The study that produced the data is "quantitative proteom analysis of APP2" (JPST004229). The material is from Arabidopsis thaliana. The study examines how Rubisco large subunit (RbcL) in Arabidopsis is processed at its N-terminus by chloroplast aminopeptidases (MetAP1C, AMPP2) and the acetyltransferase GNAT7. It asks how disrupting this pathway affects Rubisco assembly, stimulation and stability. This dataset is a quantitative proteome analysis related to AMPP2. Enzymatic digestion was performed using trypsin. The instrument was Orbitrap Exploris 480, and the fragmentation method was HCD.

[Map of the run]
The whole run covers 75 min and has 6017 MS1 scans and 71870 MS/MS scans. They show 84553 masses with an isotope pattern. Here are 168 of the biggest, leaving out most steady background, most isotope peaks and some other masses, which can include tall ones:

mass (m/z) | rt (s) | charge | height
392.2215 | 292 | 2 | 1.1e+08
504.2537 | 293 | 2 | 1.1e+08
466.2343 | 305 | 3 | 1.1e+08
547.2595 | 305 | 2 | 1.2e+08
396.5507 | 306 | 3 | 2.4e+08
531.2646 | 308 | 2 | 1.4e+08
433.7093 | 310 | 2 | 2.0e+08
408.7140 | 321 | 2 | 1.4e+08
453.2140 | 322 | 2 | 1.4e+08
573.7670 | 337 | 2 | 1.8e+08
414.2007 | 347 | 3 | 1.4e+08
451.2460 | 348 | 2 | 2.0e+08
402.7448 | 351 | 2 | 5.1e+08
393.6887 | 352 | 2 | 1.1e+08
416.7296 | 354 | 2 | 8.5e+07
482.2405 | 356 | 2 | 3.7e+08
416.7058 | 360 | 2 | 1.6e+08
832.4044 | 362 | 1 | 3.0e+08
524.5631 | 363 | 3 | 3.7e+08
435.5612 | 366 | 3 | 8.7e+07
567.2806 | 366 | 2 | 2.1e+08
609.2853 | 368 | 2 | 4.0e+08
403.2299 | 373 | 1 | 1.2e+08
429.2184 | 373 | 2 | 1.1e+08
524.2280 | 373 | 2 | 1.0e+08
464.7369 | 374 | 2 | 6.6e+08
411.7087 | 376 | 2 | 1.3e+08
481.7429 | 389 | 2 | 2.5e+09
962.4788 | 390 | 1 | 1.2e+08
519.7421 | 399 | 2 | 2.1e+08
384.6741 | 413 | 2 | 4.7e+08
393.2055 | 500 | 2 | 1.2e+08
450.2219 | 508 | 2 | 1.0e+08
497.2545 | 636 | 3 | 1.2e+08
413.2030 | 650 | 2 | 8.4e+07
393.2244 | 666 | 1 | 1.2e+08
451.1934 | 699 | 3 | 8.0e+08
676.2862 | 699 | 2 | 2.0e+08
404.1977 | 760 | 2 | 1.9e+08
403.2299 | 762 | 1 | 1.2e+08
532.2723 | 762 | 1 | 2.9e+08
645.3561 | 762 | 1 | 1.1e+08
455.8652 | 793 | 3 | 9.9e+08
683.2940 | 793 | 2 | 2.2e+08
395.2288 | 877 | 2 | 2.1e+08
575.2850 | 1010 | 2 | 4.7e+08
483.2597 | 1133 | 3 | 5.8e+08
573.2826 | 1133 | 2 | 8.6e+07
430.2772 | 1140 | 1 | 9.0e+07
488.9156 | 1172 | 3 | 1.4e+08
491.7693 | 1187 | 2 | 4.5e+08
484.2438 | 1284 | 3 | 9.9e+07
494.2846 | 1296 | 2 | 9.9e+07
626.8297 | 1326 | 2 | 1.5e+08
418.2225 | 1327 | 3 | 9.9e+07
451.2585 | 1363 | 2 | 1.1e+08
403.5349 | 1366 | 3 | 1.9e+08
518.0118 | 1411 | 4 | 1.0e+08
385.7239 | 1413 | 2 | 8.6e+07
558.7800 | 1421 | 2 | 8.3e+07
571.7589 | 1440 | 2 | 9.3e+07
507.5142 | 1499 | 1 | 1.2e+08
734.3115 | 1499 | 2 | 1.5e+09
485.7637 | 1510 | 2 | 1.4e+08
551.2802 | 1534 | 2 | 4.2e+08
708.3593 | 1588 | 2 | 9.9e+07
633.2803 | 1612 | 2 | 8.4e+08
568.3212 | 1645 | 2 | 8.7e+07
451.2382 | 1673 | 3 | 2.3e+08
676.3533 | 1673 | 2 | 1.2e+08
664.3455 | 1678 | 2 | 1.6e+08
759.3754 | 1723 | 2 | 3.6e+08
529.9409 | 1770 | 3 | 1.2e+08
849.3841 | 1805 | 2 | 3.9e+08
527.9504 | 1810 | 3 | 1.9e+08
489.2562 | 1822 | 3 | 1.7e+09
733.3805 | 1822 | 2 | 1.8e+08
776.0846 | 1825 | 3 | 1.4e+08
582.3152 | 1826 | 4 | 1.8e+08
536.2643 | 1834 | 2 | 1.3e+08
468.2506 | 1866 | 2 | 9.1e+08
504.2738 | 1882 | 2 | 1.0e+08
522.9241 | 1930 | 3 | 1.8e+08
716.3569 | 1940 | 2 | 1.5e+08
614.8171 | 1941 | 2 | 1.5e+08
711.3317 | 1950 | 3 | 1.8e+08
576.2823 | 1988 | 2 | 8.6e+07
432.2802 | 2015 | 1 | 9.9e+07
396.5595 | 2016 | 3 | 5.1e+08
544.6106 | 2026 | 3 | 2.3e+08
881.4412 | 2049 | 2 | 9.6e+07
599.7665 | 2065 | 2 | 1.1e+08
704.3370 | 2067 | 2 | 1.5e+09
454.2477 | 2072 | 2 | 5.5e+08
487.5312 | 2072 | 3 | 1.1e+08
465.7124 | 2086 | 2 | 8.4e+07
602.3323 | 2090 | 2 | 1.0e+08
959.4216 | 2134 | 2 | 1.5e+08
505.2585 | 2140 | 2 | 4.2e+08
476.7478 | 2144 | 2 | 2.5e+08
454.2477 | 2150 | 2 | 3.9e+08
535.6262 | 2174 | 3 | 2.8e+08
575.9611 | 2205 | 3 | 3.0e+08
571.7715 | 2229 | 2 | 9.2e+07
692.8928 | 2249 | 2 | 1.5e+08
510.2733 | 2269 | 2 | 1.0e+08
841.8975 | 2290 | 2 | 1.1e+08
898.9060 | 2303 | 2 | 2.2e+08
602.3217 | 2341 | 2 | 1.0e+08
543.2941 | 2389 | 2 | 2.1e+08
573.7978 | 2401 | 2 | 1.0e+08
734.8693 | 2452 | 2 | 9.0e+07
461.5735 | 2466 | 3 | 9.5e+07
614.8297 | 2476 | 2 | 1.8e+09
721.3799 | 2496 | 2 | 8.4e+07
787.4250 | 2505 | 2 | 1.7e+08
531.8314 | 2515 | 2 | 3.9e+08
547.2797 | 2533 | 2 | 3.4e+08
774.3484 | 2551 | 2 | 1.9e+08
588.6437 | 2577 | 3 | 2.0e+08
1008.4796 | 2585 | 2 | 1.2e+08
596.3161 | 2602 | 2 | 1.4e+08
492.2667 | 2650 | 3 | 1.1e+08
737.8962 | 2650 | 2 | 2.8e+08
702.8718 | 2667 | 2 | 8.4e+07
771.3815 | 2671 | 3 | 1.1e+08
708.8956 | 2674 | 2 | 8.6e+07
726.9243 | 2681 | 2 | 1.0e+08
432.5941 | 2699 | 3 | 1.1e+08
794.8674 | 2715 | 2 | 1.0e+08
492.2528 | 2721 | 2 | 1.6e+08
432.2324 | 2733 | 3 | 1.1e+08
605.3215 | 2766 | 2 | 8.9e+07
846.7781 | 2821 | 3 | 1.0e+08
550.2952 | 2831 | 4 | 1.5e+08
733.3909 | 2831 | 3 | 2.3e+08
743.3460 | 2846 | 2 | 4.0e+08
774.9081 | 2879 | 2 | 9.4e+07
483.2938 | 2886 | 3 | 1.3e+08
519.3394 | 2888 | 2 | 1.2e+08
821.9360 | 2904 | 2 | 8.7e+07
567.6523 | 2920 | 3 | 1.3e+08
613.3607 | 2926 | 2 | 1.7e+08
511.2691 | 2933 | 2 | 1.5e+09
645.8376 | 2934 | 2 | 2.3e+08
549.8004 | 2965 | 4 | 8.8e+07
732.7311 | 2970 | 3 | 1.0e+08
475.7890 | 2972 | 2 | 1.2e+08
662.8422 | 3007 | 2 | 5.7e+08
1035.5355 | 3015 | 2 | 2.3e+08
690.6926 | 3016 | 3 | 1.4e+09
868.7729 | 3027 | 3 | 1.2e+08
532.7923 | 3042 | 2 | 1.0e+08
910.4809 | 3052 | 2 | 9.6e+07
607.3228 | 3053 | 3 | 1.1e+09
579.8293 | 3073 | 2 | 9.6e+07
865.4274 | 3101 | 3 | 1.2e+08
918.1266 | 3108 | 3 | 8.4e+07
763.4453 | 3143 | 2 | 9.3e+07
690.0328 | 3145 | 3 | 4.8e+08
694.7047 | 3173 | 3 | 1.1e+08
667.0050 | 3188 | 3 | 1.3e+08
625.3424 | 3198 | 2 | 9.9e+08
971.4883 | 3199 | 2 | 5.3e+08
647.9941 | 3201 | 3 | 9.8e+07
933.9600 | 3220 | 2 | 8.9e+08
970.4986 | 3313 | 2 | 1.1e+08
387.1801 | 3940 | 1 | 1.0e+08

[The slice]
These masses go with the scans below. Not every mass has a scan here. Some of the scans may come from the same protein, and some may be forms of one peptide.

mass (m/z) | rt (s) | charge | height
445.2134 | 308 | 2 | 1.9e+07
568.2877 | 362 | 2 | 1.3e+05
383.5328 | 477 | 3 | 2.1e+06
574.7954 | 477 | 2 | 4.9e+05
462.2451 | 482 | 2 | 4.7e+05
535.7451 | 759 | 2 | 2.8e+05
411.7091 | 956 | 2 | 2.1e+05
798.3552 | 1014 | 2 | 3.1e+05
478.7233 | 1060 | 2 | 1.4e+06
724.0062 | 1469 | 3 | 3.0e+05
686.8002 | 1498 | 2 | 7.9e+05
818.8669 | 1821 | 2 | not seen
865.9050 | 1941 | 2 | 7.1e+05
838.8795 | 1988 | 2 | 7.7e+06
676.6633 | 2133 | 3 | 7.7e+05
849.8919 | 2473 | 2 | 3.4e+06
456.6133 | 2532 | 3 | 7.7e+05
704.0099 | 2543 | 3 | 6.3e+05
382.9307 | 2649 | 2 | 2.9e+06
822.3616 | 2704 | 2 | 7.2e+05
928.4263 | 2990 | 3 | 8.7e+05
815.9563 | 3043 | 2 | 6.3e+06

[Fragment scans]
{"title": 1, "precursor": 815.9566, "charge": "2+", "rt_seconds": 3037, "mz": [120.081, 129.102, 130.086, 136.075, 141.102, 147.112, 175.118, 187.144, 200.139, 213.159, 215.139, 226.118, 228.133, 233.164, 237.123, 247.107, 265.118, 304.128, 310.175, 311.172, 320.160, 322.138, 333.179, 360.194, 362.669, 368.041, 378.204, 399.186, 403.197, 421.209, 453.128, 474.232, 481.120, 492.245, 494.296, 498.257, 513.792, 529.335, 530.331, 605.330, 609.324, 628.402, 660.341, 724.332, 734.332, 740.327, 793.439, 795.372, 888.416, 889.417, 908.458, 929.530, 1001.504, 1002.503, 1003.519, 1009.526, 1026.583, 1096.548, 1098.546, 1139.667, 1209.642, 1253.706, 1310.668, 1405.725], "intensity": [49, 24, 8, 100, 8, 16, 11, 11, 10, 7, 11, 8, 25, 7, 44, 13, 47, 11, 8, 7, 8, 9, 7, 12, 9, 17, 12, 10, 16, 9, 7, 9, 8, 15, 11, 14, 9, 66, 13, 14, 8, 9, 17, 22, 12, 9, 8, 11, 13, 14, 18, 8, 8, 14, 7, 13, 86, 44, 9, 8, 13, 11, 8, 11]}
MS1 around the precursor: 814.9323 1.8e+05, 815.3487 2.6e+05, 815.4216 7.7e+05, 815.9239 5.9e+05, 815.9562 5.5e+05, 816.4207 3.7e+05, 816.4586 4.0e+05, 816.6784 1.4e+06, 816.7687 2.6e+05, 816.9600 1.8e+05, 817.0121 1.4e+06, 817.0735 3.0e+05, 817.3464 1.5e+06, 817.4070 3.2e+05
Likeliest peptide: TYLNLPSDVVPATLK
Confidence in the match: almost certain, 99%
Source protein: Small ribosomal subunit protein eS10z (RPS10A, Q9SW09) (or a close relative)
Ion assignments: 147.112 [y1 +K]; 529.335 [y5]; 628.402 [y6 +V]; 929.530 [y9 +SDV]; 1026.583 [y10 +P]; 513.792 [y10^2]; 1139.667 [y11 +L]; 1253.706 [y12 +N]; 265.118 [b2 +TY]; 378.204 [b3 +L]; 492.245 [b4 +N]; 605.330 [b5 +L]; 129.102 [y1-H2O]; 130.086 [y1-NH3]; 247.107 [b2-H2O]; 360.194 [b3-H2O]; 474.232 [b4-H2O]; 237.123 [a2]; 187.144 [internal-TL-CO]; 200.139 [internal-LN-CO]; 215.139 [internal-TL]; 228.133 [internal-LN]; 399.186 [internal-PSDV]; 498.257 [internal-PSDVV]; 136.075 [imm(Y)]
Another precursor seems to contribute: VGYTISTDALDALYK, 2+, precursor 815.42. Ions: 310.175 [y2]; 320.160 [b3]; 421.209 [b4]; 494.296 [y4]; 609.324 [y5]; 1009.526 [y9]; 1096.548 [y10]; 1209.642 [y11]

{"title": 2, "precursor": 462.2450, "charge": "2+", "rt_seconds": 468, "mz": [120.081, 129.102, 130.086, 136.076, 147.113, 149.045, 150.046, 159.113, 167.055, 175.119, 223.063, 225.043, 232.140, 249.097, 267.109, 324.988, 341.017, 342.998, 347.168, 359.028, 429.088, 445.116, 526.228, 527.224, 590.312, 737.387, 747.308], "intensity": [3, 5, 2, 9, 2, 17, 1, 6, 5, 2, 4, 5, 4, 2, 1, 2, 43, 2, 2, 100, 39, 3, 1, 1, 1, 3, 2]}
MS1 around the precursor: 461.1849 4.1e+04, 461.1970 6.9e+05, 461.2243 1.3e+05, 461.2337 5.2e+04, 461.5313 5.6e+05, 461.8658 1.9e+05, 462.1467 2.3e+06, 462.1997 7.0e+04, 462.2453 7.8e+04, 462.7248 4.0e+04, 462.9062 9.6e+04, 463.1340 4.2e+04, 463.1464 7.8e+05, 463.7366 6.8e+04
Likeliest peptide: SVFGKEEK
Confidence in the match: more likely than not, 75%
Alternatives: other [less likely, 25%]
Source protein: ATPase GET3B (GET3B, A1L4Y1), if the peptide is right
Ion assignments: 147.113 [y1 +K]; 590.312 [y5]; 737.387 [y6 +F]; 129.102 [y1-H2O]; 130.086 [y1-NH3]; 159.113 [a2]; 120.081 [imm(F)]

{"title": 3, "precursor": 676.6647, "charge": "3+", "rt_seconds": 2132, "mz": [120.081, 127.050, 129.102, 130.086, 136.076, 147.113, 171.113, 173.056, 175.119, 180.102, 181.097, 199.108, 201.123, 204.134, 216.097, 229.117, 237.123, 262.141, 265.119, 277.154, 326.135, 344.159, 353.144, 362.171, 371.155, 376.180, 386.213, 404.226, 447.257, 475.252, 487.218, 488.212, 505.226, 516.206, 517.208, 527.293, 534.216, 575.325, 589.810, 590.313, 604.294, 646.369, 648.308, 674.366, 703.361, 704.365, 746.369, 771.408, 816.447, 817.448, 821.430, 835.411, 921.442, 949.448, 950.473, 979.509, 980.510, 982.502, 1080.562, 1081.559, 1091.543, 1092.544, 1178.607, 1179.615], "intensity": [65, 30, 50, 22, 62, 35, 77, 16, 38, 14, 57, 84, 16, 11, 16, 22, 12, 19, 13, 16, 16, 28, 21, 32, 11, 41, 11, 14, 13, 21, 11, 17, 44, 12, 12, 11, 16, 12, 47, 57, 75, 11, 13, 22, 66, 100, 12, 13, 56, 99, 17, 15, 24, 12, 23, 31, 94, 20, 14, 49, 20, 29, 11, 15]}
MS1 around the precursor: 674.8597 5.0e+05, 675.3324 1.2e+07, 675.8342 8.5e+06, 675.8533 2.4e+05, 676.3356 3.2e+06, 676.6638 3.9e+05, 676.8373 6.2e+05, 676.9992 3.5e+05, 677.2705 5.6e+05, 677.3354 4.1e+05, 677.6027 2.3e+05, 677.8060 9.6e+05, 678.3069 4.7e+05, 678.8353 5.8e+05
Likeliest peptide: LREQFFEQNGGGM(ox)LTQR picked at isotope +1
Confidence in the match: highly likely, 90%
Source protein: Wall-associated receptor kinase 1 (WAK1, Q39191)
Ion assignments: 175.119 [y1 +R]; 404.226 [y3 +TQ]; 835.411 [y8]; 949.448 [y9 +N]; 527.293 [b4]; 674.366 [b5 +F]; 821.430 [b6 +F]; 950.473 [b7 +E]; 386.213 [y3-H2O]; 703.361 [y6-H2O]; 771.408 [y8-CH4SO]; 646.369 [a5]; 120.081 [imm(F)]; 704.365 [y6-H2O iso1]

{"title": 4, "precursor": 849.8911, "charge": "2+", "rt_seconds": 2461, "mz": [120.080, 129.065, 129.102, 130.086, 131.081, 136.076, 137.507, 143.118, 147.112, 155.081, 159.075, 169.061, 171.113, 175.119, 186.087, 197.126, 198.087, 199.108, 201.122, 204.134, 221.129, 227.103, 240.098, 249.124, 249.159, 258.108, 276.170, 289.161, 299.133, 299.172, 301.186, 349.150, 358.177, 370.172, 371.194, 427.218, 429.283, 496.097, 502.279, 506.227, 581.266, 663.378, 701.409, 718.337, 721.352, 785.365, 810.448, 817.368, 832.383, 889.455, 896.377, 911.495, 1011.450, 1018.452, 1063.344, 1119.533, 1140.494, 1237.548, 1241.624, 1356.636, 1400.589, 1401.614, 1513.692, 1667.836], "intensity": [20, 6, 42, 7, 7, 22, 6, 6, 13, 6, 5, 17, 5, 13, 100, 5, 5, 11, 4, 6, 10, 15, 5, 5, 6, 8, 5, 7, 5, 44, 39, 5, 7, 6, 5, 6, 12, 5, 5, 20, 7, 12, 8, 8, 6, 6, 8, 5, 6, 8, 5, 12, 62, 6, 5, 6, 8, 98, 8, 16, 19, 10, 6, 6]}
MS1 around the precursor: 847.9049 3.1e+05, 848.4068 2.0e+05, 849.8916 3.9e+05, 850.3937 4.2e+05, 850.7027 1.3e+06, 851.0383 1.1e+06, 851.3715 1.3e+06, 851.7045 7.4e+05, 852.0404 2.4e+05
Likeliest peptide: GQIYPEPGFEYENR
Confidence in the match: almost certain, 99%
Source protein: Delta(24)-sterol reductase (DIM, Q39085)
Ion assignments: 175.119 [y1 +R]; 289.161 [y2 +N]; 581.266 [y4 +YE]; 1011.450 [y8]; 506.227 [y8^2]; 1140.494 [y9 +E]; 1237.548 [y10 +P]; 1513.692 [y12 +IY]; 186.087 [b2 +GQ]; 299.172 [b3 +I]; 896.377 [y7-H2O]; 169.061 [b2-NH3]; 155.081 [internal-PG]; 199.108 [internal-PE-CO]; 227.103 [internal-PE]; 120.080 [imm(F)]; 136.076 [imm(Y)]

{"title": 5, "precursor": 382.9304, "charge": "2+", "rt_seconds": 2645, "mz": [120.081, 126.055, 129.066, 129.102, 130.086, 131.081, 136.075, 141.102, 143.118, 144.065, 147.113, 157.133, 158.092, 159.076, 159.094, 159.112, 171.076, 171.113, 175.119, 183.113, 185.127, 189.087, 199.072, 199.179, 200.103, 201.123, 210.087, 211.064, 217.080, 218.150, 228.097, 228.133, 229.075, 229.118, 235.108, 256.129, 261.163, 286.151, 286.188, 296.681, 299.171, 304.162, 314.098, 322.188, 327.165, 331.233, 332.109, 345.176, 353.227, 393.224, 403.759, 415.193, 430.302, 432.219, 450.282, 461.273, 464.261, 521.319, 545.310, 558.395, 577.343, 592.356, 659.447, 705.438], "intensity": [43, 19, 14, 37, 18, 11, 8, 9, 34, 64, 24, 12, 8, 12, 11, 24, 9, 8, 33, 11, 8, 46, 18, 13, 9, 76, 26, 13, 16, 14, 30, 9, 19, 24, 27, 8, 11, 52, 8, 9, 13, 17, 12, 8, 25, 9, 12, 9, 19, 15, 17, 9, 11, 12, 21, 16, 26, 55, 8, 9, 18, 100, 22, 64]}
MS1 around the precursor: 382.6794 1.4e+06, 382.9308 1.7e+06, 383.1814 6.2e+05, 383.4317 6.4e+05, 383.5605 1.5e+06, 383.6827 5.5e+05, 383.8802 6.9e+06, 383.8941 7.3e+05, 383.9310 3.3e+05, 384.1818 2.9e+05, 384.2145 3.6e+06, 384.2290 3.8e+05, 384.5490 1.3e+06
Likeliest peptide: unidentified

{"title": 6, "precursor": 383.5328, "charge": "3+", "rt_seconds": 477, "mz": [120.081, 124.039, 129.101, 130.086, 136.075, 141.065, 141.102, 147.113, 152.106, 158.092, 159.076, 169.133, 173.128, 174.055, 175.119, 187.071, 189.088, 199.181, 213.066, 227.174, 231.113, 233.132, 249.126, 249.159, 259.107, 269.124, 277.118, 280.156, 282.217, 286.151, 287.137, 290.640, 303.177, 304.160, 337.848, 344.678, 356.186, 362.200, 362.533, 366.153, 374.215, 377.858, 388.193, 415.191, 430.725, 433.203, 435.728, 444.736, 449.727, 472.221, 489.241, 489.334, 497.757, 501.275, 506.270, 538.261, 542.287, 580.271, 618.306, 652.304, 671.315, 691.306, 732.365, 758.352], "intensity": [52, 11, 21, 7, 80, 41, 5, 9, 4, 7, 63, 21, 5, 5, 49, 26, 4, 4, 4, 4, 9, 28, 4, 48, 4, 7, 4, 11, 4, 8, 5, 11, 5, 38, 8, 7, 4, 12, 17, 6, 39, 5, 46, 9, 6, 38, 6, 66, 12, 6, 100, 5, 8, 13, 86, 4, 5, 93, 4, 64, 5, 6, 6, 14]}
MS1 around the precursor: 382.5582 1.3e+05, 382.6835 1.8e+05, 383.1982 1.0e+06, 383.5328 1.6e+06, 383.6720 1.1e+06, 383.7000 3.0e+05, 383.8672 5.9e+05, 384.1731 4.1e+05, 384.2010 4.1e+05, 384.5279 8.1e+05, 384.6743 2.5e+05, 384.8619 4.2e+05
Likeliest peptide: M(ox)IISENNRR
Confidence in the match: almost certain, 99%
Source protein: Small ribosomal subunit protein eS10z (RPS10A, Q9SW09)
Ion assignments: 175.119 [y1 +R]; 280.156 [y4^2 +NNR]; 344.678 [y5^2 +E]; 388.193 [y6^2 +S]; 444.736 [y7^2 +I]; 501.275 [y8^2 +I]; 374.215 [b3 +M(ox)II]; 158.092 [y1-NH3]; 671.315 [y5-NH3]; 758.352 [y6-NH3]; 435.728 [y7-H2O^2]; 233.132 [a2]; 362.200 [prec-CH4SO^3]; 377.858 [prec-NH3^3]

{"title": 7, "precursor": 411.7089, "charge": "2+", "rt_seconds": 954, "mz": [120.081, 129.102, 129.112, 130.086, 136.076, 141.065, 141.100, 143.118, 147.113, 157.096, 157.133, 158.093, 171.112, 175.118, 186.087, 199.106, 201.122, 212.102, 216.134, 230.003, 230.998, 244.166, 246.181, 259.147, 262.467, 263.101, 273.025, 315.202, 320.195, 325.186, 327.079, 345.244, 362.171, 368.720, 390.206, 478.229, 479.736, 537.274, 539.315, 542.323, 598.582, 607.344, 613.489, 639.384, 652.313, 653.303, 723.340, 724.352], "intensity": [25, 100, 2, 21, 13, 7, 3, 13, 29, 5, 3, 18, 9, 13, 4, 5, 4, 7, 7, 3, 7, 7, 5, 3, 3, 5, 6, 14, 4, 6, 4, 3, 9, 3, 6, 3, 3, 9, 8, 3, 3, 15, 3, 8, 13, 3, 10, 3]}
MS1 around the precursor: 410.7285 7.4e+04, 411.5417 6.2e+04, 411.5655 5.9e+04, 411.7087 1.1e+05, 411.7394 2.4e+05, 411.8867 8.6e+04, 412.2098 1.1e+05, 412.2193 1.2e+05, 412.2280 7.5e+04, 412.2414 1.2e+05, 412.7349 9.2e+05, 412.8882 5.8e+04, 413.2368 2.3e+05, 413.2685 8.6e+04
Likeliest peptide: VADFGASR
Confidence in the match: highly likely, 95%
Source protein: Wall-associated receptor kinase 1 (WAK1, Q39191) (or a close relative)
Ion assignments: 175.118 [y1 +R]; 390.206 [y4 +GAS]; 537.274 [y5 +F]; 723.340 [y7 +AD]; 362.171 [y7^2]; 171.112 [b2 +VA]; 158.093 [y1-NH3]; 143.118 [a2]; 120.081 [imm(F)]; 129.112 [imm(R)]

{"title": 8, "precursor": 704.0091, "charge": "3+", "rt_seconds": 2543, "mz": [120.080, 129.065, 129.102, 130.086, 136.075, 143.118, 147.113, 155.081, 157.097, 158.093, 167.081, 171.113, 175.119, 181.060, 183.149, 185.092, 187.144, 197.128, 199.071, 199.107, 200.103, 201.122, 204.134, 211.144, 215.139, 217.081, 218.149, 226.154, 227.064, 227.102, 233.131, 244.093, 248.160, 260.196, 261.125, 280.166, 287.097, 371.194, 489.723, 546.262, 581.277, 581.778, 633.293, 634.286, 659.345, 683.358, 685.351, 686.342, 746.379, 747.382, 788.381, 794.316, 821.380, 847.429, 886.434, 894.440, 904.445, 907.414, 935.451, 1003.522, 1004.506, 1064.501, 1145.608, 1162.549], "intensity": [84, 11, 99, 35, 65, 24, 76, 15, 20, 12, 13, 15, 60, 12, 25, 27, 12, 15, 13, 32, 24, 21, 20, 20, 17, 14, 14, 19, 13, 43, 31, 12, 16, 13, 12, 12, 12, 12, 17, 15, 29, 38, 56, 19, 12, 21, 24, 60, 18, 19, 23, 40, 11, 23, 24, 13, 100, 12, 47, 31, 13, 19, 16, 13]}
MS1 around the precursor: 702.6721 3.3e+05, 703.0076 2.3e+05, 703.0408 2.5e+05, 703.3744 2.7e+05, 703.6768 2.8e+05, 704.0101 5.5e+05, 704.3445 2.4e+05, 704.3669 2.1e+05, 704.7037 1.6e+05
Likeliest peptide: M(ox)ISTSEEIAQVGTISANGER picked at isotope +1
Confidence in the match: almost certain, 99%
Source protein: Chaperonin CPN60, mitochondrial (CPN60, P29197)
Ion assignments: 175.119 [y1 +R]; 546.262 [y5]; 633.293 [y6 +S]; 746.379 [y7 +I]; 847.429 [y8 +T]; 904.445 [y9 +G]; 1003.522 [y10 +V]; 261.125 [b2 +M(ox)I]; 794.316 [b7]; 907.414 [b8 +I]; 158.093 [y1-NH3]; 886.434 [y9-H2O]; 197.128 [b2-CH4SO]; 233.131 [a2]; 747.382 [y7 iso1]

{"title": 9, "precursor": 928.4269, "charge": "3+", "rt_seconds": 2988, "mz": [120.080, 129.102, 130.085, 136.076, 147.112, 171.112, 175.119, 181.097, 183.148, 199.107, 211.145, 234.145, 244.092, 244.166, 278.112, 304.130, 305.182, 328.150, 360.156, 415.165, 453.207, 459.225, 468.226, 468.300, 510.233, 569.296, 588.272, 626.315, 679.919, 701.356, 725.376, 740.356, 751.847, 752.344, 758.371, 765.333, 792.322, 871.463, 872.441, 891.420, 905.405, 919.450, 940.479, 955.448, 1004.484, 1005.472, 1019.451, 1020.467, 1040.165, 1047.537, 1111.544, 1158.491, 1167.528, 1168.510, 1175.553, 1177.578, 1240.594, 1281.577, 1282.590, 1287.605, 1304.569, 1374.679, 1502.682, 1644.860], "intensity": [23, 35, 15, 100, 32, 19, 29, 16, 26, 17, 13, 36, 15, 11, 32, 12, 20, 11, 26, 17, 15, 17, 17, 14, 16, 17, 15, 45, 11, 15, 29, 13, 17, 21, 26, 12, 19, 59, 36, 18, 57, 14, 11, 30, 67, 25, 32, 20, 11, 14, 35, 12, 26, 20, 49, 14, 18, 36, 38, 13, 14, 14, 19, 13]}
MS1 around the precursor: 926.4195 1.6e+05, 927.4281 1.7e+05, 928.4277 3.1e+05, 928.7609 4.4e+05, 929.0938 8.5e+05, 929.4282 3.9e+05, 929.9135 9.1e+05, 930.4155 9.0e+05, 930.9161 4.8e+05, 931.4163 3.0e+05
Likeliest peptide: IPDFVEGM(ox)VYNPTEGVMM(diox)VGTYASK
Confidence in the match: about even, 50%
Alternatives: IPDFVEGM(ox)VYNPTEGVM(diox)MVGTYASK [about even, 40%]
Same sequence; the site is what is uncertain.
Source protein: Delta(24)-sterol reductase (DIM, Q39085)
Ion assignments, assuming the first: 147.112 [y1 +K]; 234.145 [y2 +S]; 305.182 [y3 +A]; 569.296 [y5 +TY]; 626.315 [y6 +G]; 725.376 [y7 +V]; 1019.451 [y9 +MM(diox)]; 510.233 [y9^2]; 1175.553 [y11 +GV]; 588.272 [y11^2]; 1304.569 [y12 +E]; 1502.682 [y14 +PT]; 751.847 [y14^2]; 211.145 [b2 +IP]; 701.356 [b6]; 758.371 [b7 +G]; 905.405 [b8 +M(ox)]; 1004.484 [b9 +V]; 1167.528 [b10 +Y]; 1281.577 [b11 +N]; 129.102 [y1-H2O]; 130.085 [y1-NH3]; 740.356 [b7-H2O]; 940.479 [b9-CH4SO]; 183.148 [a2]; 171.112 [internal-PT-CO]; 181.097 [internal-PT-H2O]; 199.107 [internal-PT]; 278.112 [internal-YN]; 304.130 [internal-GM(ox)V]; 328.150 [internal-PTE]; 360.156 [internal-PDF]; 459.225 [internal-PDFV]; 120.080 [imm(F)]; 136.076 [imm(Y)]; 752.344 [y14^2 iso1]; 1282.590 [b11 iso1]

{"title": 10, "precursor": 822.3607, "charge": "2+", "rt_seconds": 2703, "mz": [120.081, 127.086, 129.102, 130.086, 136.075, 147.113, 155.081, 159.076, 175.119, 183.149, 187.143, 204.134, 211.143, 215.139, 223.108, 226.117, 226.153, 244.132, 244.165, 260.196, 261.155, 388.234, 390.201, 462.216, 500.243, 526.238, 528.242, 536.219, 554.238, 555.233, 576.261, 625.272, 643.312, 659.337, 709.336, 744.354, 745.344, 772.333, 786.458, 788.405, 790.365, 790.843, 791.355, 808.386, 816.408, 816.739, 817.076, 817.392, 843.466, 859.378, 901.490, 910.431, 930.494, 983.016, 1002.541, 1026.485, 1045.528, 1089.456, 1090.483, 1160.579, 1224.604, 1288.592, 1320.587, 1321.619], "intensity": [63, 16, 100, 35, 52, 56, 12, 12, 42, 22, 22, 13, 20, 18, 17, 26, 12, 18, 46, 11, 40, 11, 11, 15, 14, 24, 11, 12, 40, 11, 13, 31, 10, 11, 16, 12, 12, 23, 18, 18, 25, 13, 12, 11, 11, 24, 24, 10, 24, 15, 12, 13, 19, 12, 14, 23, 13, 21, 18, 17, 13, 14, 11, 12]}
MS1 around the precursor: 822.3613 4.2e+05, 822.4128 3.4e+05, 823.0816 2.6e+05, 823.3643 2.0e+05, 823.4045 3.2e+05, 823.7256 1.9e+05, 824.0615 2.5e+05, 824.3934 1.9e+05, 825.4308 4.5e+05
Likeliest peptide: (pyro)-QGFTHAFSM(ox)TFENK
Confidence in the match: almost certain, 99%
Source protein: Stress-response A/B barrel domain-containing protein At5g22580 (At5g22580, Q9FK81)
Ion assignments: 147.113 [y1 +K]; 261.155 [y2 +N]; 390.201 [y3 +E]; 1090.483 [y9]; 554.238 [b5]; 625.272 [b6 +A]; 772.333 [b7 +F]; 859.378 [b8 +S]; 129.102 [y1-H2O]; 130.086 [y1-NH3]; 244.132 [y2-NH3]; 808.386 [y7-CH4SO]; 1026.485 [y9-CH4SO]; 536.219 [b5-H2O]; 1089.456 [b10-H2O]; 526.238 [a5]; 790.365 [prec-CH4SO^2]; 120.081 [imm(F)]

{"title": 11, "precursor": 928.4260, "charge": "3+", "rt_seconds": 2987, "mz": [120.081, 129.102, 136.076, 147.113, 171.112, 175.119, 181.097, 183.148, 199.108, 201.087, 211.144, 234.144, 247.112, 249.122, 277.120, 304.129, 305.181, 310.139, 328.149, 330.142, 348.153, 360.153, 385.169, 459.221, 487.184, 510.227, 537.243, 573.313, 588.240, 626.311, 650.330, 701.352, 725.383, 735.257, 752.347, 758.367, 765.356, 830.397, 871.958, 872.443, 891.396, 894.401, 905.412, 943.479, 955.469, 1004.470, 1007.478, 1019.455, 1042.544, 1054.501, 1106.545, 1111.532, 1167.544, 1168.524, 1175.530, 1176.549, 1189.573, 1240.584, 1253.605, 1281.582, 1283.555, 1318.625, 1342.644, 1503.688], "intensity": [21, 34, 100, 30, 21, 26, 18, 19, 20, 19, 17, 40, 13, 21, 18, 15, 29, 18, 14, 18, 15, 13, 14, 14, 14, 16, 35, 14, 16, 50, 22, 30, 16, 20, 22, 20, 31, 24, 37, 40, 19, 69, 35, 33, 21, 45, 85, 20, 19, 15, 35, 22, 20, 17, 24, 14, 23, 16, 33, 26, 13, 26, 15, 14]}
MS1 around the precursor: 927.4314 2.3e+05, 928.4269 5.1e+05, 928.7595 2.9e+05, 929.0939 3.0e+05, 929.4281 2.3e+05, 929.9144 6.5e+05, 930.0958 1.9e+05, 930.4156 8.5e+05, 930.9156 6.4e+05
Likeliest peptide: IPDFVEGM(ox)VYNPTEGVMM(diox)VGTYASK
Confidence in the match: about even, 50%
Alternatives: IPDFVEGM(ox)VYNPTEGVM(diox)MVGTYASK [about even, 40%]
Same sequence; the site is what is uncertain.
Source protein: Delta(24)-sterol reductase (DIM, Q39085)
Ion assignments, assuming the first: 147.113 [y1 +K]; 234.144 [y2 +S]; 305.181 [y3 +A]; 626.311 [y6 +GTY]; 725.383 [y7 +V]; 1019.455 [y9 +MM(diox)]; 510.227 [y9^2]; 1175.530 [y11 +GV]; 211.144 [b2 +IP]; 701.352 [b6]; 758.367 [b7 +G]; 905.412 [b8 +M(ox)]; 1004.470 [b9 +V]; 1167.544 [b10 +Y]; 1281.582 [b11 +N]; 129.102 [y1-H2O]; 183.148 [a2]; 310.139 [internal-PTE-H2O]; 328.149 [internal-PTE]; 360.153 [internal-PDF]; 385.169 [internal-PTEG]; 459.221 [internal-PDFV]; 120.081 [imm(F)]; 136.076 [imm(Y)]

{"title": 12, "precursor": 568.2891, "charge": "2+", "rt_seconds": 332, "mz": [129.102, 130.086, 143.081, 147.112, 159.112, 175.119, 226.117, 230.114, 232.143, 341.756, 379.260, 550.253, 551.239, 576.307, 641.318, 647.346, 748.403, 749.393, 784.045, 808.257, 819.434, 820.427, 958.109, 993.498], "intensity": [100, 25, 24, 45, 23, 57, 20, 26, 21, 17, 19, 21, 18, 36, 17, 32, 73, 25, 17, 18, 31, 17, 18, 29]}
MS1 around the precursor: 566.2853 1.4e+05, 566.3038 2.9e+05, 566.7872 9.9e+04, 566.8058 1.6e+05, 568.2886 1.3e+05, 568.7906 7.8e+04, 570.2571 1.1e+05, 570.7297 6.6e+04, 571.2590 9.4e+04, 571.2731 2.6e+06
Likeliest peptide: AASSATATATQR
Confidence in the match: almost certain, 99%
Source protein: PB1 domain-containing protein (At3g18230, A0A654F9N1)
Ion assignments: 175.119 [y1 +R]; 576.307 [y5]; 647.346 [y6 +A]; 748.403 [y7 +T]; 819.434 [y8 +A]; 993.498 [y10 +SS]; 143.081 [b2 +AA]; 230.114 [b3 +S]

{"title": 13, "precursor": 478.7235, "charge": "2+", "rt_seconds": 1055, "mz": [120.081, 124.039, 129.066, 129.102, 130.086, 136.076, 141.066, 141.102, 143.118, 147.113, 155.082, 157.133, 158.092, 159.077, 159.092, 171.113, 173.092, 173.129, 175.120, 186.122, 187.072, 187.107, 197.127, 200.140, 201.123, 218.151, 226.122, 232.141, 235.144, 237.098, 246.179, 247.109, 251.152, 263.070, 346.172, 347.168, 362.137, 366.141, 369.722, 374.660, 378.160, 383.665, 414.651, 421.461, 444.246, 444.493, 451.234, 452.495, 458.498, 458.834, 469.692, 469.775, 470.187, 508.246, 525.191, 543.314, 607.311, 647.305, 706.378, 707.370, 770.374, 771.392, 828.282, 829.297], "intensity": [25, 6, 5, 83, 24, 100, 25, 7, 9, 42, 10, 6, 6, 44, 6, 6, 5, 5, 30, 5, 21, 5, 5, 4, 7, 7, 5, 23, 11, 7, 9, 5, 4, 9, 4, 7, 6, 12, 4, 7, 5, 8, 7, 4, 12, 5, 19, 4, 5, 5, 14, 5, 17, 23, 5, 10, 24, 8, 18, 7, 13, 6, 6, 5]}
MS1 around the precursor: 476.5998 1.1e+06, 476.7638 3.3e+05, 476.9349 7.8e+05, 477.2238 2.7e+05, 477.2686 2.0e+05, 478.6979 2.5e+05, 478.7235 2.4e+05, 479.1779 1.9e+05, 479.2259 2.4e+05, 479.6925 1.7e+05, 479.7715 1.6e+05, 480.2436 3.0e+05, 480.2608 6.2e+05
Likeliest peptide: GEYVDM(ox)VK
Confidence in the match: almost certain, 99%
Source protein: Chaperonin CPN60, mitochondrial (CPN60, P29197)
Ion assignments: 147.113 [y1 +K]; 246.179 [y2 +V]; 508.246 [y4 +DM(ox)]; 607.311 [y5 +V]; 770.374 [y6 +Y]; 187.072 [b2 +GE]; 129.102 [y1-H2O]; 130.086 [y1-NH3]; 444.246 [y4-CH4SO]; 543.314 [y5-CH4SO]; 706.378 [y6-CH4SO]; 159.077 [a2]; 362.137 [internal-VDM(ox)]; 136.076 [imm(Y)]

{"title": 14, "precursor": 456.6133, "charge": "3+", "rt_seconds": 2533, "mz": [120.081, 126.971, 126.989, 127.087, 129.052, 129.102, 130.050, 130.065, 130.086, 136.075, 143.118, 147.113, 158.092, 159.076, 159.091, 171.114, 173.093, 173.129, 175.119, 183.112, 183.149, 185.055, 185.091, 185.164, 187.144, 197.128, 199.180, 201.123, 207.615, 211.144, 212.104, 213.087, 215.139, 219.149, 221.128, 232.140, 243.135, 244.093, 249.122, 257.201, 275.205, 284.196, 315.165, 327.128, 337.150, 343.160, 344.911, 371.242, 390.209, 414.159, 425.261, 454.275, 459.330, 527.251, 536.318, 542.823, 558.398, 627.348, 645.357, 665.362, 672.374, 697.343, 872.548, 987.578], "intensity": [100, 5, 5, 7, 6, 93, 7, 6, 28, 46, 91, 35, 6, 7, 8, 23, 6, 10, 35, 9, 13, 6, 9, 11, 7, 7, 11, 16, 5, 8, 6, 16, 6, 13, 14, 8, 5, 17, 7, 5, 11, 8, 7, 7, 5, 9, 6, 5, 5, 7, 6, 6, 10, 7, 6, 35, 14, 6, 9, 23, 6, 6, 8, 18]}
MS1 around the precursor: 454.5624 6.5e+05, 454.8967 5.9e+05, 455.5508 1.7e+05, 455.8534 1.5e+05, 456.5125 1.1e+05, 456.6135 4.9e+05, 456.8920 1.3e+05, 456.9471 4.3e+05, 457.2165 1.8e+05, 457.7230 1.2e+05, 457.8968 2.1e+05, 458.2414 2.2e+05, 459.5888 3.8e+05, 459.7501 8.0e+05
Likeliest peptide: GILPDNSIVAIKK
Confidence in the match: more likely than not, 75%
Alternatives: GLLPDNSIVAIKK [less likely, 25%]
Mass alone cannot separate the I and L versions.
Source protein: Wall-associated receptor kinase 1 (WAK1, Q39191) (or a close relative)
Ion assignments, assuming the first: 147.113 [y1 +K]; 275.205 [y2 +K]; 459.330 [y4 +AI]; 558.398 [y5 +V]; 872.548 [y8 +NSI]; 987.578 [y9 +D]; 542.823 [y10^2 +P]; 171.114 [b2 +GI]; 284.196 [b3 +L]; 697.343 [b7]; 129.102 [y1-H2O]; 130.086 [y1-NH3]; 371.242 [y7-NH3^2]; 143.118 [a2]; 315.165 [internal-NSI]; 327.128 [internal-PDN]; 414.159 [internal-PDNS]

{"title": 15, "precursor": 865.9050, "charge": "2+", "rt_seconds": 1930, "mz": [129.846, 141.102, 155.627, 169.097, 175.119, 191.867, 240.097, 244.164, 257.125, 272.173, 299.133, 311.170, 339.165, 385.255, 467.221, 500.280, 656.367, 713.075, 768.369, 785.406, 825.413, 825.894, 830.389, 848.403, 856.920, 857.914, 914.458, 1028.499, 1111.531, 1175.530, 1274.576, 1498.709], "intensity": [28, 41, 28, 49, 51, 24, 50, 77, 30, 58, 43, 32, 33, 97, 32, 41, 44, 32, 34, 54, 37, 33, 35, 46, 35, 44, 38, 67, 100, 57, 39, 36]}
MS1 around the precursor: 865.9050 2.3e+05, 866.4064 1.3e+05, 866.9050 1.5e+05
Likeliest peptide: APSNSVM(ox)NEEGVDLPR
Confidence in the match: almost certain, 99%
Source protein: Probable inactive receptor kinase At1g48480 (RKL1, Q9LP77)
Ion assignments: 175.119 [y1 +R]; 272.173 [y2 +P]; 385.255 [y3 +L]; 500.280 [y4 +D]; 656.367 [y6 +GV]; 785.406 [y7 +E]; 914.458 [y8 +E]; 1028.499 [y9 +N]; 1175.530 [y10 +M(ox)]; 830.389 [y15^2]; 169.097 [b2 +AP]; 1111.531 [y10-CH4SO]; 1498.709 [y14-CH4SO]; 141.102 [a2]; 299.133 [internal-PSN]

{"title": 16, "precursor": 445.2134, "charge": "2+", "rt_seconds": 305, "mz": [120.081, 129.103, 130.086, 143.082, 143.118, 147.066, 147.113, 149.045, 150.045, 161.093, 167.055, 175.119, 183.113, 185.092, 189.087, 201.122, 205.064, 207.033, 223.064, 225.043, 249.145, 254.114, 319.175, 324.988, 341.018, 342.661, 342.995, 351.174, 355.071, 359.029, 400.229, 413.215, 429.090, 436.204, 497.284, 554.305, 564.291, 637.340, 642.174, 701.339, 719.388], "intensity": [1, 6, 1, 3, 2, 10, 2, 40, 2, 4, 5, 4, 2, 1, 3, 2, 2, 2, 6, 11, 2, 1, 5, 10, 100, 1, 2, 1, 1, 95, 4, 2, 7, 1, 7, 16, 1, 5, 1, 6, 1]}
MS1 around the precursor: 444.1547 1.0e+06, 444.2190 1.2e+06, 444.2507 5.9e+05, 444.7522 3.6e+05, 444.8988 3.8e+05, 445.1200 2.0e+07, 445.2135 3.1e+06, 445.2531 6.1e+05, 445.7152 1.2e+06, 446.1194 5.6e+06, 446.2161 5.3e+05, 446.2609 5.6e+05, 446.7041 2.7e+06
Likeliest peptide: STM(ox)GPPQR
Confidence in the match: highly likely, 90%
Source protein: Large ribosomal subunit protein uL1y (RPL10AB, P59230) (or a close relative)
Ion assignments: 175.119 [y1 +R]; 400.229 [y3 +PQ]; 497.284 [y4 +P]; 249.145 [y4^2]; 554.305 [y5 +G]; 701.339 [y6 +M(ox)]; 351.174 [y6^2]; 189.087 [b2 +ST]; 637.340 [y6-CH4SO]; 319.175 [y6-CH4SO^2]; 342.661 [y6-NH3^2]; 161.093 [a2]; 413.215 [prec-CH4SO^2]; 436.204 [prec-H2O^2]

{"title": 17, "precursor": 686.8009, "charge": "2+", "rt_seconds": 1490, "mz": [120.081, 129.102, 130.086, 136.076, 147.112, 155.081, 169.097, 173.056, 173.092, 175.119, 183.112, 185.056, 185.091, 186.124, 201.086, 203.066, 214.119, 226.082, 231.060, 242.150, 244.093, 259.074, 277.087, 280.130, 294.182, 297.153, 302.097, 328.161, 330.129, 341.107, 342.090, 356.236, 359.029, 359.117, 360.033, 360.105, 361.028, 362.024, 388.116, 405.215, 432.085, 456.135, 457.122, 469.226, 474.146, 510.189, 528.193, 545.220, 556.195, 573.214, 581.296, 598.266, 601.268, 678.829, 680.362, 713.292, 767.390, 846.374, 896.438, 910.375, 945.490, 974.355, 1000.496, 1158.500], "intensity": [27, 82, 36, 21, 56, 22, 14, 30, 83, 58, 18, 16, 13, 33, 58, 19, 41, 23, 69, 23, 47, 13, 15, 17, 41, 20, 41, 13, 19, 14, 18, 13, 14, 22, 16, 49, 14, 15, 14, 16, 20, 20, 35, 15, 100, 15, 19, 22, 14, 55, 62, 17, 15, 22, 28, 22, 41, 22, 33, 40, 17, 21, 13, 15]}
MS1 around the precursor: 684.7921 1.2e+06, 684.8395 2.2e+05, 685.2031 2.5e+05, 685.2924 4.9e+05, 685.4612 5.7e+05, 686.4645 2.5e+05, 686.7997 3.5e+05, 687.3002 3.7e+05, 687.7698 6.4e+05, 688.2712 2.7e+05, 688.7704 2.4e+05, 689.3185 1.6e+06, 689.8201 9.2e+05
Likeliest peptide: AEEM(ox)ESVGTEFK
Confidence in the match: almost certain, 99%
Source protein: Uncharacterized protein (AN1_LOCUS17829, A0A654FNG9)
Ion assignments: 147.112 [y1 +K]; 294.182 [y2 +F]; 581.296 [y5 +GTE]; 680.362 [y6 +V]; 767.390 [y7 +S]; 896.438 [y8 +E]; 201.086 [b2 +AE]; 330.129 [b3 +E]; 129.102 [y1-H2O]; 130.086 [y1-NH3]; 405.215 [y3-H2O]; 173.092 [a2]; 120.081 [imm(F)]
Another precursor seems to contribute: DGEVNM(ox)DEFM(ox)R, 2+, precursor 687.77. Ions: 173.056 [b2]; 175.119 [y1]; 302.097 [b3]; 469.226 [y3]; 598.266 [y4]; 713.292 [y5]

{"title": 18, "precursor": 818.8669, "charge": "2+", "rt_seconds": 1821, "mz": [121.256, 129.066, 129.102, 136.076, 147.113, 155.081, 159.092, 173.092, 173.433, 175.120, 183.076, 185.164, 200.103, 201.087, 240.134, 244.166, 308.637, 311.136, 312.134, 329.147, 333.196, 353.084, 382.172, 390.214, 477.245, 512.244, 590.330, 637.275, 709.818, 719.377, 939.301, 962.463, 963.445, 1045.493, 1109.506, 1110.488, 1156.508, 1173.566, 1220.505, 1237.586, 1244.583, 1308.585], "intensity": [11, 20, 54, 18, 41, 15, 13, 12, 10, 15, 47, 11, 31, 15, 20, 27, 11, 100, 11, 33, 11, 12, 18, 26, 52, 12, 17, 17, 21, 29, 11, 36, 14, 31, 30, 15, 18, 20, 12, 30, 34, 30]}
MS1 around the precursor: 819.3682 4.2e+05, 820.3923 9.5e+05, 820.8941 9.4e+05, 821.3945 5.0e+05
Likeliest peptide: EAQAQM(ox)NEELSGWK
Confidence in the match: almost certain, 99%
Source protein: Transmembrane 9 superfamily member 11 (TMN11, Q9FYQ8) (or a close relative)
Ion assignments: 147.113 [y1 +K]; 333.196 [y2 +W]; 390.214 [y3 +G]; 477.245 [y4 +S]; 590.330 [y5 +L]; 719.377 [y6 +E]; 962.463 [y8 +NE]; 1109.506 [y9 +M(ox)]; 1308.585 [y11 +AQ]; 201.087 [b2 +EA]; 329.147 [b3 +Q]; 129.102 [y1-H2O]; 1045.493 [y9-CH4SO]; 1220.505 [y10-NH3]; 1244.583 [y11-CH4SO]; 709.818 [y12-H2O^2]; 183.076 [b2-H2O]; 311.136 [b3-H2O]; 382.172 [b4-H2O]; 173.092 [a2]; 200.103 [internal-AQ]; 159.092 [imm(W)]

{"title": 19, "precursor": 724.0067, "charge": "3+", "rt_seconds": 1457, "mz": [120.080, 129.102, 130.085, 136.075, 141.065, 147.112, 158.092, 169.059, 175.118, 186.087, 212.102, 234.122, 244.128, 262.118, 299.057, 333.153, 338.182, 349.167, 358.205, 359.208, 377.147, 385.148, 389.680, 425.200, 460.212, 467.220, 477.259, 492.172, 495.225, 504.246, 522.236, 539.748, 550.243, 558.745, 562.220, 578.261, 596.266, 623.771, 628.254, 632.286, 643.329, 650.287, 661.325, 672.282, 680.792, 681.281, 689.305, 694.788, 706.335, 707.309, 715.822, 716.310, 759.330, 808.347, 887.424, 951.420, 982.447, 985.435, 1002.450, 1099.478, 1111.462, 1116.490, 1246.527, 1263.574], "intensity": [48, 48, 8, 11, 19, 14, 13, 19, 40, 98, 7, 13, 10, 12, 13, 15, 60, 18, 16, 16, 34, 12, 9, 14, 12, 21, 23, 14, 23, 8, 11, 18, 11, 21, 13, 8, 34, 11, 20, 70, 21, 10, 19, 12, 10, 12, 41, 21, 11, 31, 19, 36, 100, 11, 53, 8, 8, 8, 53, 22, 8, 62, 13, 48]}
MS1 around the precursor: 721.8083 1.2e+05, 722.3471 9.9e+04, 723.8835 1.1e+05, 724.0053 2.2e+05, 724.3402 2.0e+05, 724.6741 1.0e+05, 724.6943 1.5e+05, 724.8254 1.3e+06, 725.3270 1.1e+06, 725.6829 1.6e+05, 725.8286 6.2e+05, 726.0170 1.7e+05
Likeliest peptide: HQQQQQASAAAAAAM(ox)GEASAAR
Confidence in the match: about even, 55%
Alternatives: other [about even, 45%]
Source protein: Transcription factor TCP21 (TCP21, Q9FTA2), if the peptide is right
Ion assignments: 175.118 [y1 +R]; 661.325 [y7]; 808.347 [y8 +M(ox)]; 522.236 [b4]; 650.287 [b5 +Q]; 389.680 [b6^2 +Q]; 425.200 [b7^2 +A]; 539.748 [b10^2 +SAA]; 158.092 [y1-NH3]; 377.147 [b3-NH3]; 632.286 [b5-H2O]; 460.212 [b8-NH3^2]; 495.225 [b9-H2O^2]

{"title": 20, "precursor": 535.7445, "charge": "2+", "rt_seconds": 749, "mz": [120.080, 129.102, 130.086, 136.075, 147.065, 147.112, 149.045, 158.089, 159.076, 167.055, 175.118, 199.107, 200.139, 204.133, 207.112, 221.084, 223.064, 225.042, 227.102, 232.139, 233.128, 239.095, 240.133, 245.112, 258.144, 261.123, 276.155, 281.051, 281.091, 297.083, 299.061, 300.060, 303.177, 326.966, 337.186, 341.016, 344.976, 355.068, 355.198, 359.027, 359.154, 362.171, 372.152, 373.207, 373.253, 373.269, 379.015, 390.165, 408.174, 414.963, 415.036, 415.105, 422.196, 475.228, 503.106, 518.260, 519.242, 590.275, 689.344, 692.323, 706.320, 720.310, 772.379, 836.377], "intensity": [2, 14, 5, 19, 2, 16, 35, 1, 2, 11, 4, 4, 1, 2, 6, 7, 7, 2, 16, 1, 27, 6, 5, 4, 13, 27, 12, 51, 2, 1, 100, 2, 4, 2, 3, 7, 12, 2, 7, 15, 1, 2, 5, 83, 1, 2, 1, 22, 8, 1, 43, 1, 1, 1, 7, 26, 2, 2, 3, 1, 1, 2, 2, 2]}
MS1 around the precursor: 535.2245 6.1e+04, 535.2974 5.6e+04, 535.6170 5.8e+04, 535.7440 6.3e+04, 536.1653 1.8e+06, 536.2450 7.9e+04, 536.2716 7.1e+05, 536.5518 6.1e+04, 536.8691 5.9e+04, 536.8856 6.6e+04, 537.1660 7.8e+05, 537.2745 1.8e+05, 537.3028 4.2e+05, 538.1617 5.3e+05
Likeliest peptide: AYM(ox)VQEEGK
Confidence in the match: highly likely, 90%
Source protein: COX assembly mitochondrial protein (At5g16060, Q9LFR9)
Ion assignments: 147.112 [y1 +K]; 204.133 [y2 +G]; 590.275 [y5 +QEE]; 689.344 [y6 +V]; 836.377 [y7 +M(ox)]; 129.102 [y1-H2O]; 130.086 [y1-NH3]; 772.379 [y7-CH4SO]; 207.112 [a2]; 136.075 [imm(Y)]

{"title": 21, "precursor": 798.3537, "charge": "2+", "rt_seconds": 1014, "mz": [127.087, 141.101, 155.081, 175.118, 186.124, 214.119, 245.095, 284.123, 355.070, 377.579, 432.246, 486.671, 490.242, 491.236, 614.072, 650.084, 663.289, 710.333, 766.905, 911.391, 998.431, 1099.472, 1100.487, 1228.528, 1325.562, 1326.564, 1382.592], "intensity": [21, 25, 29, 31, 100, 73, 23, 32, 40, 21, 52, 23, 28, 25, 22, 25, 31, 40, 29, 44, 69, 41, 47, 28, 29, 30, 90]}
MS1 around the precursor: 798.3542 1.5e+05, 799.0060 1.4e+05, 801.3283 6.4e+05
Likeliest peptide: NVGPETSNSGYGSGNR
Confidence in the match: almost certain, 99%
Source protein: Casein kinase 1-like protein 3 (CKL3, Q93Z18)
Ion assignments: 175.118 [y1 +R]; 490.242 [y5]; 710.333 [y7 +GY]; 911.391 [y9 +NS]; 998.431 [y10 +S]; 1099.472 [y11 +T]; 1228.528 [y12 +E]; 1325.562 [y13 +P]; 663.289 [y13^2]; 1382.592 [y14 +G]; 214.119 [b2 +NV]; 186.124 [a2]; 127.087 [internal-GP-CO]; 155.081 [internal-GP]; 284.123 [internal-GPE]; 1326.564 [y13 iso1]

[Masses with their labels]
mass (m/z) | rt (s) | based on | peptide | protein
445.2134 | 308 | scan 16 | STM(ox)GPPQR | RPL10AB (or a close relative)
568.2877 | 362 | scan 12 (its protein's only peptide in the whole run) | AASSATATATQR | PB1 domain-containing protein (A0A654F9N1) (rests on one peptide)
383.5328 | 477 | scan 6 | M(ox)IISENNRR | RPS10A
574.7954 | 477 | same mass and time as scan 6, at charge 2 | M(ox)IISENNRR | RPS10A
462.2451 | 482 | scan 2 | SVFGKEEK (uncertain) | GET3B, if the peptide is right
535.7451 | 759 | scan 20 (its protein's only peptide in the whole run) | AYM(ox)VQEEGK | COX assembly mitochondrial protein (Q9LFR9) (rests on one peptide)
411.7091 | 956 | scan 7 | VADFGASR | WAK1 (or a close relative)
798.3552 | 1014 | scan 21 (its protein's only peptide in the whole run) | NVGPETSNSGYGSGNR | CKL3 (rests on one peptide)
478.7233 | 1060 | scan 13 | GEYVDM(ox)VK | CPN60
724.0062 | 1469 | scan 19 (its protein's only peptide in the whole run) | HQQQQQASAAAAAAM(ox)GEASAAR (uncertain) | TCP21, if the peptide is right (rests on one peptide)
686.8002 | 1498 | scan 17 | AEEM(ox)ESVGTEFK | Uncharacterized protein (A0A654FNG9)
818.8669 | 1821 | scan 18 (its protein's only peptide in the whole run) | EAQAQM(ox)NEELSGWK | TMN11 (or a close relative) (rests on one peptide)
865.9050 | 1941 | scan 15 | APSNSVM(ox)NEEGVDLPR | RKL1
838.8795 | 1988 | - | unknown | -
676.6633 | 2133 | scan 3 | LREQFFEQNGGGM(ox)LTQR picked at isotope +1 | WAK1
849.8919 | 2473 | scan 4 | GQIYPEPGFEYENR | DIM
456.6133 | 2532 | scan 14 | GILPDNSIVAIKK (I or L uncertain) | WAK1 (or a close relative)
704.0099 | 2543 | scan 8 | M(ox)ISTSEEIAQVGTISANGER picked at isotope +1 | CPN60
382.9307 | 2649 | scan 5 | unknown | -
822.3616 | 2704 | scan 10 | (pyro)-QGFTHAFSM(ox)TFENK | At5g22580
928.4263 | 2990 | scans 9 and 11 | IPDFVEGM(ox)VYNPTEGVMM(diox)VGTYASK (site uncertain) | DIM
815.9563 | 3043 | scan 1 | TYLNLPSDVVPATLK | RPS10A (or a close relative)

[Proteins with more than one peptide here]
- Scans 1 and 6: 2 peptides of Small ribosomal subunit protein eS10z (RPS10A, Q9SW09). These scans cover residues 1-9 and 78-92 of its 177 residues. 1 of the peptides could also come from a close relative.
- Scans 3, 7 and 14: 3 peptides of Wall-associated receptor kinase 1 (WAK1, Q39191). These scans cover residues 367-383, 426-438 and 550-557 of its 735 residues. 2 of the peptides could also come from a close relative.
- Scans 4, 9 and 11: 2 peptides of Delta(24)-sterol reductase (DIM, Q39085). These scans cover residues 268-292 and 432-445 of its 561 residues.
- Scans 8 and 13: 2 peptides of Chaperonin CPN60, mitochondrial (CPN60, P29197). These scans cover residues 167-186 and 514-521 of its 577 residues.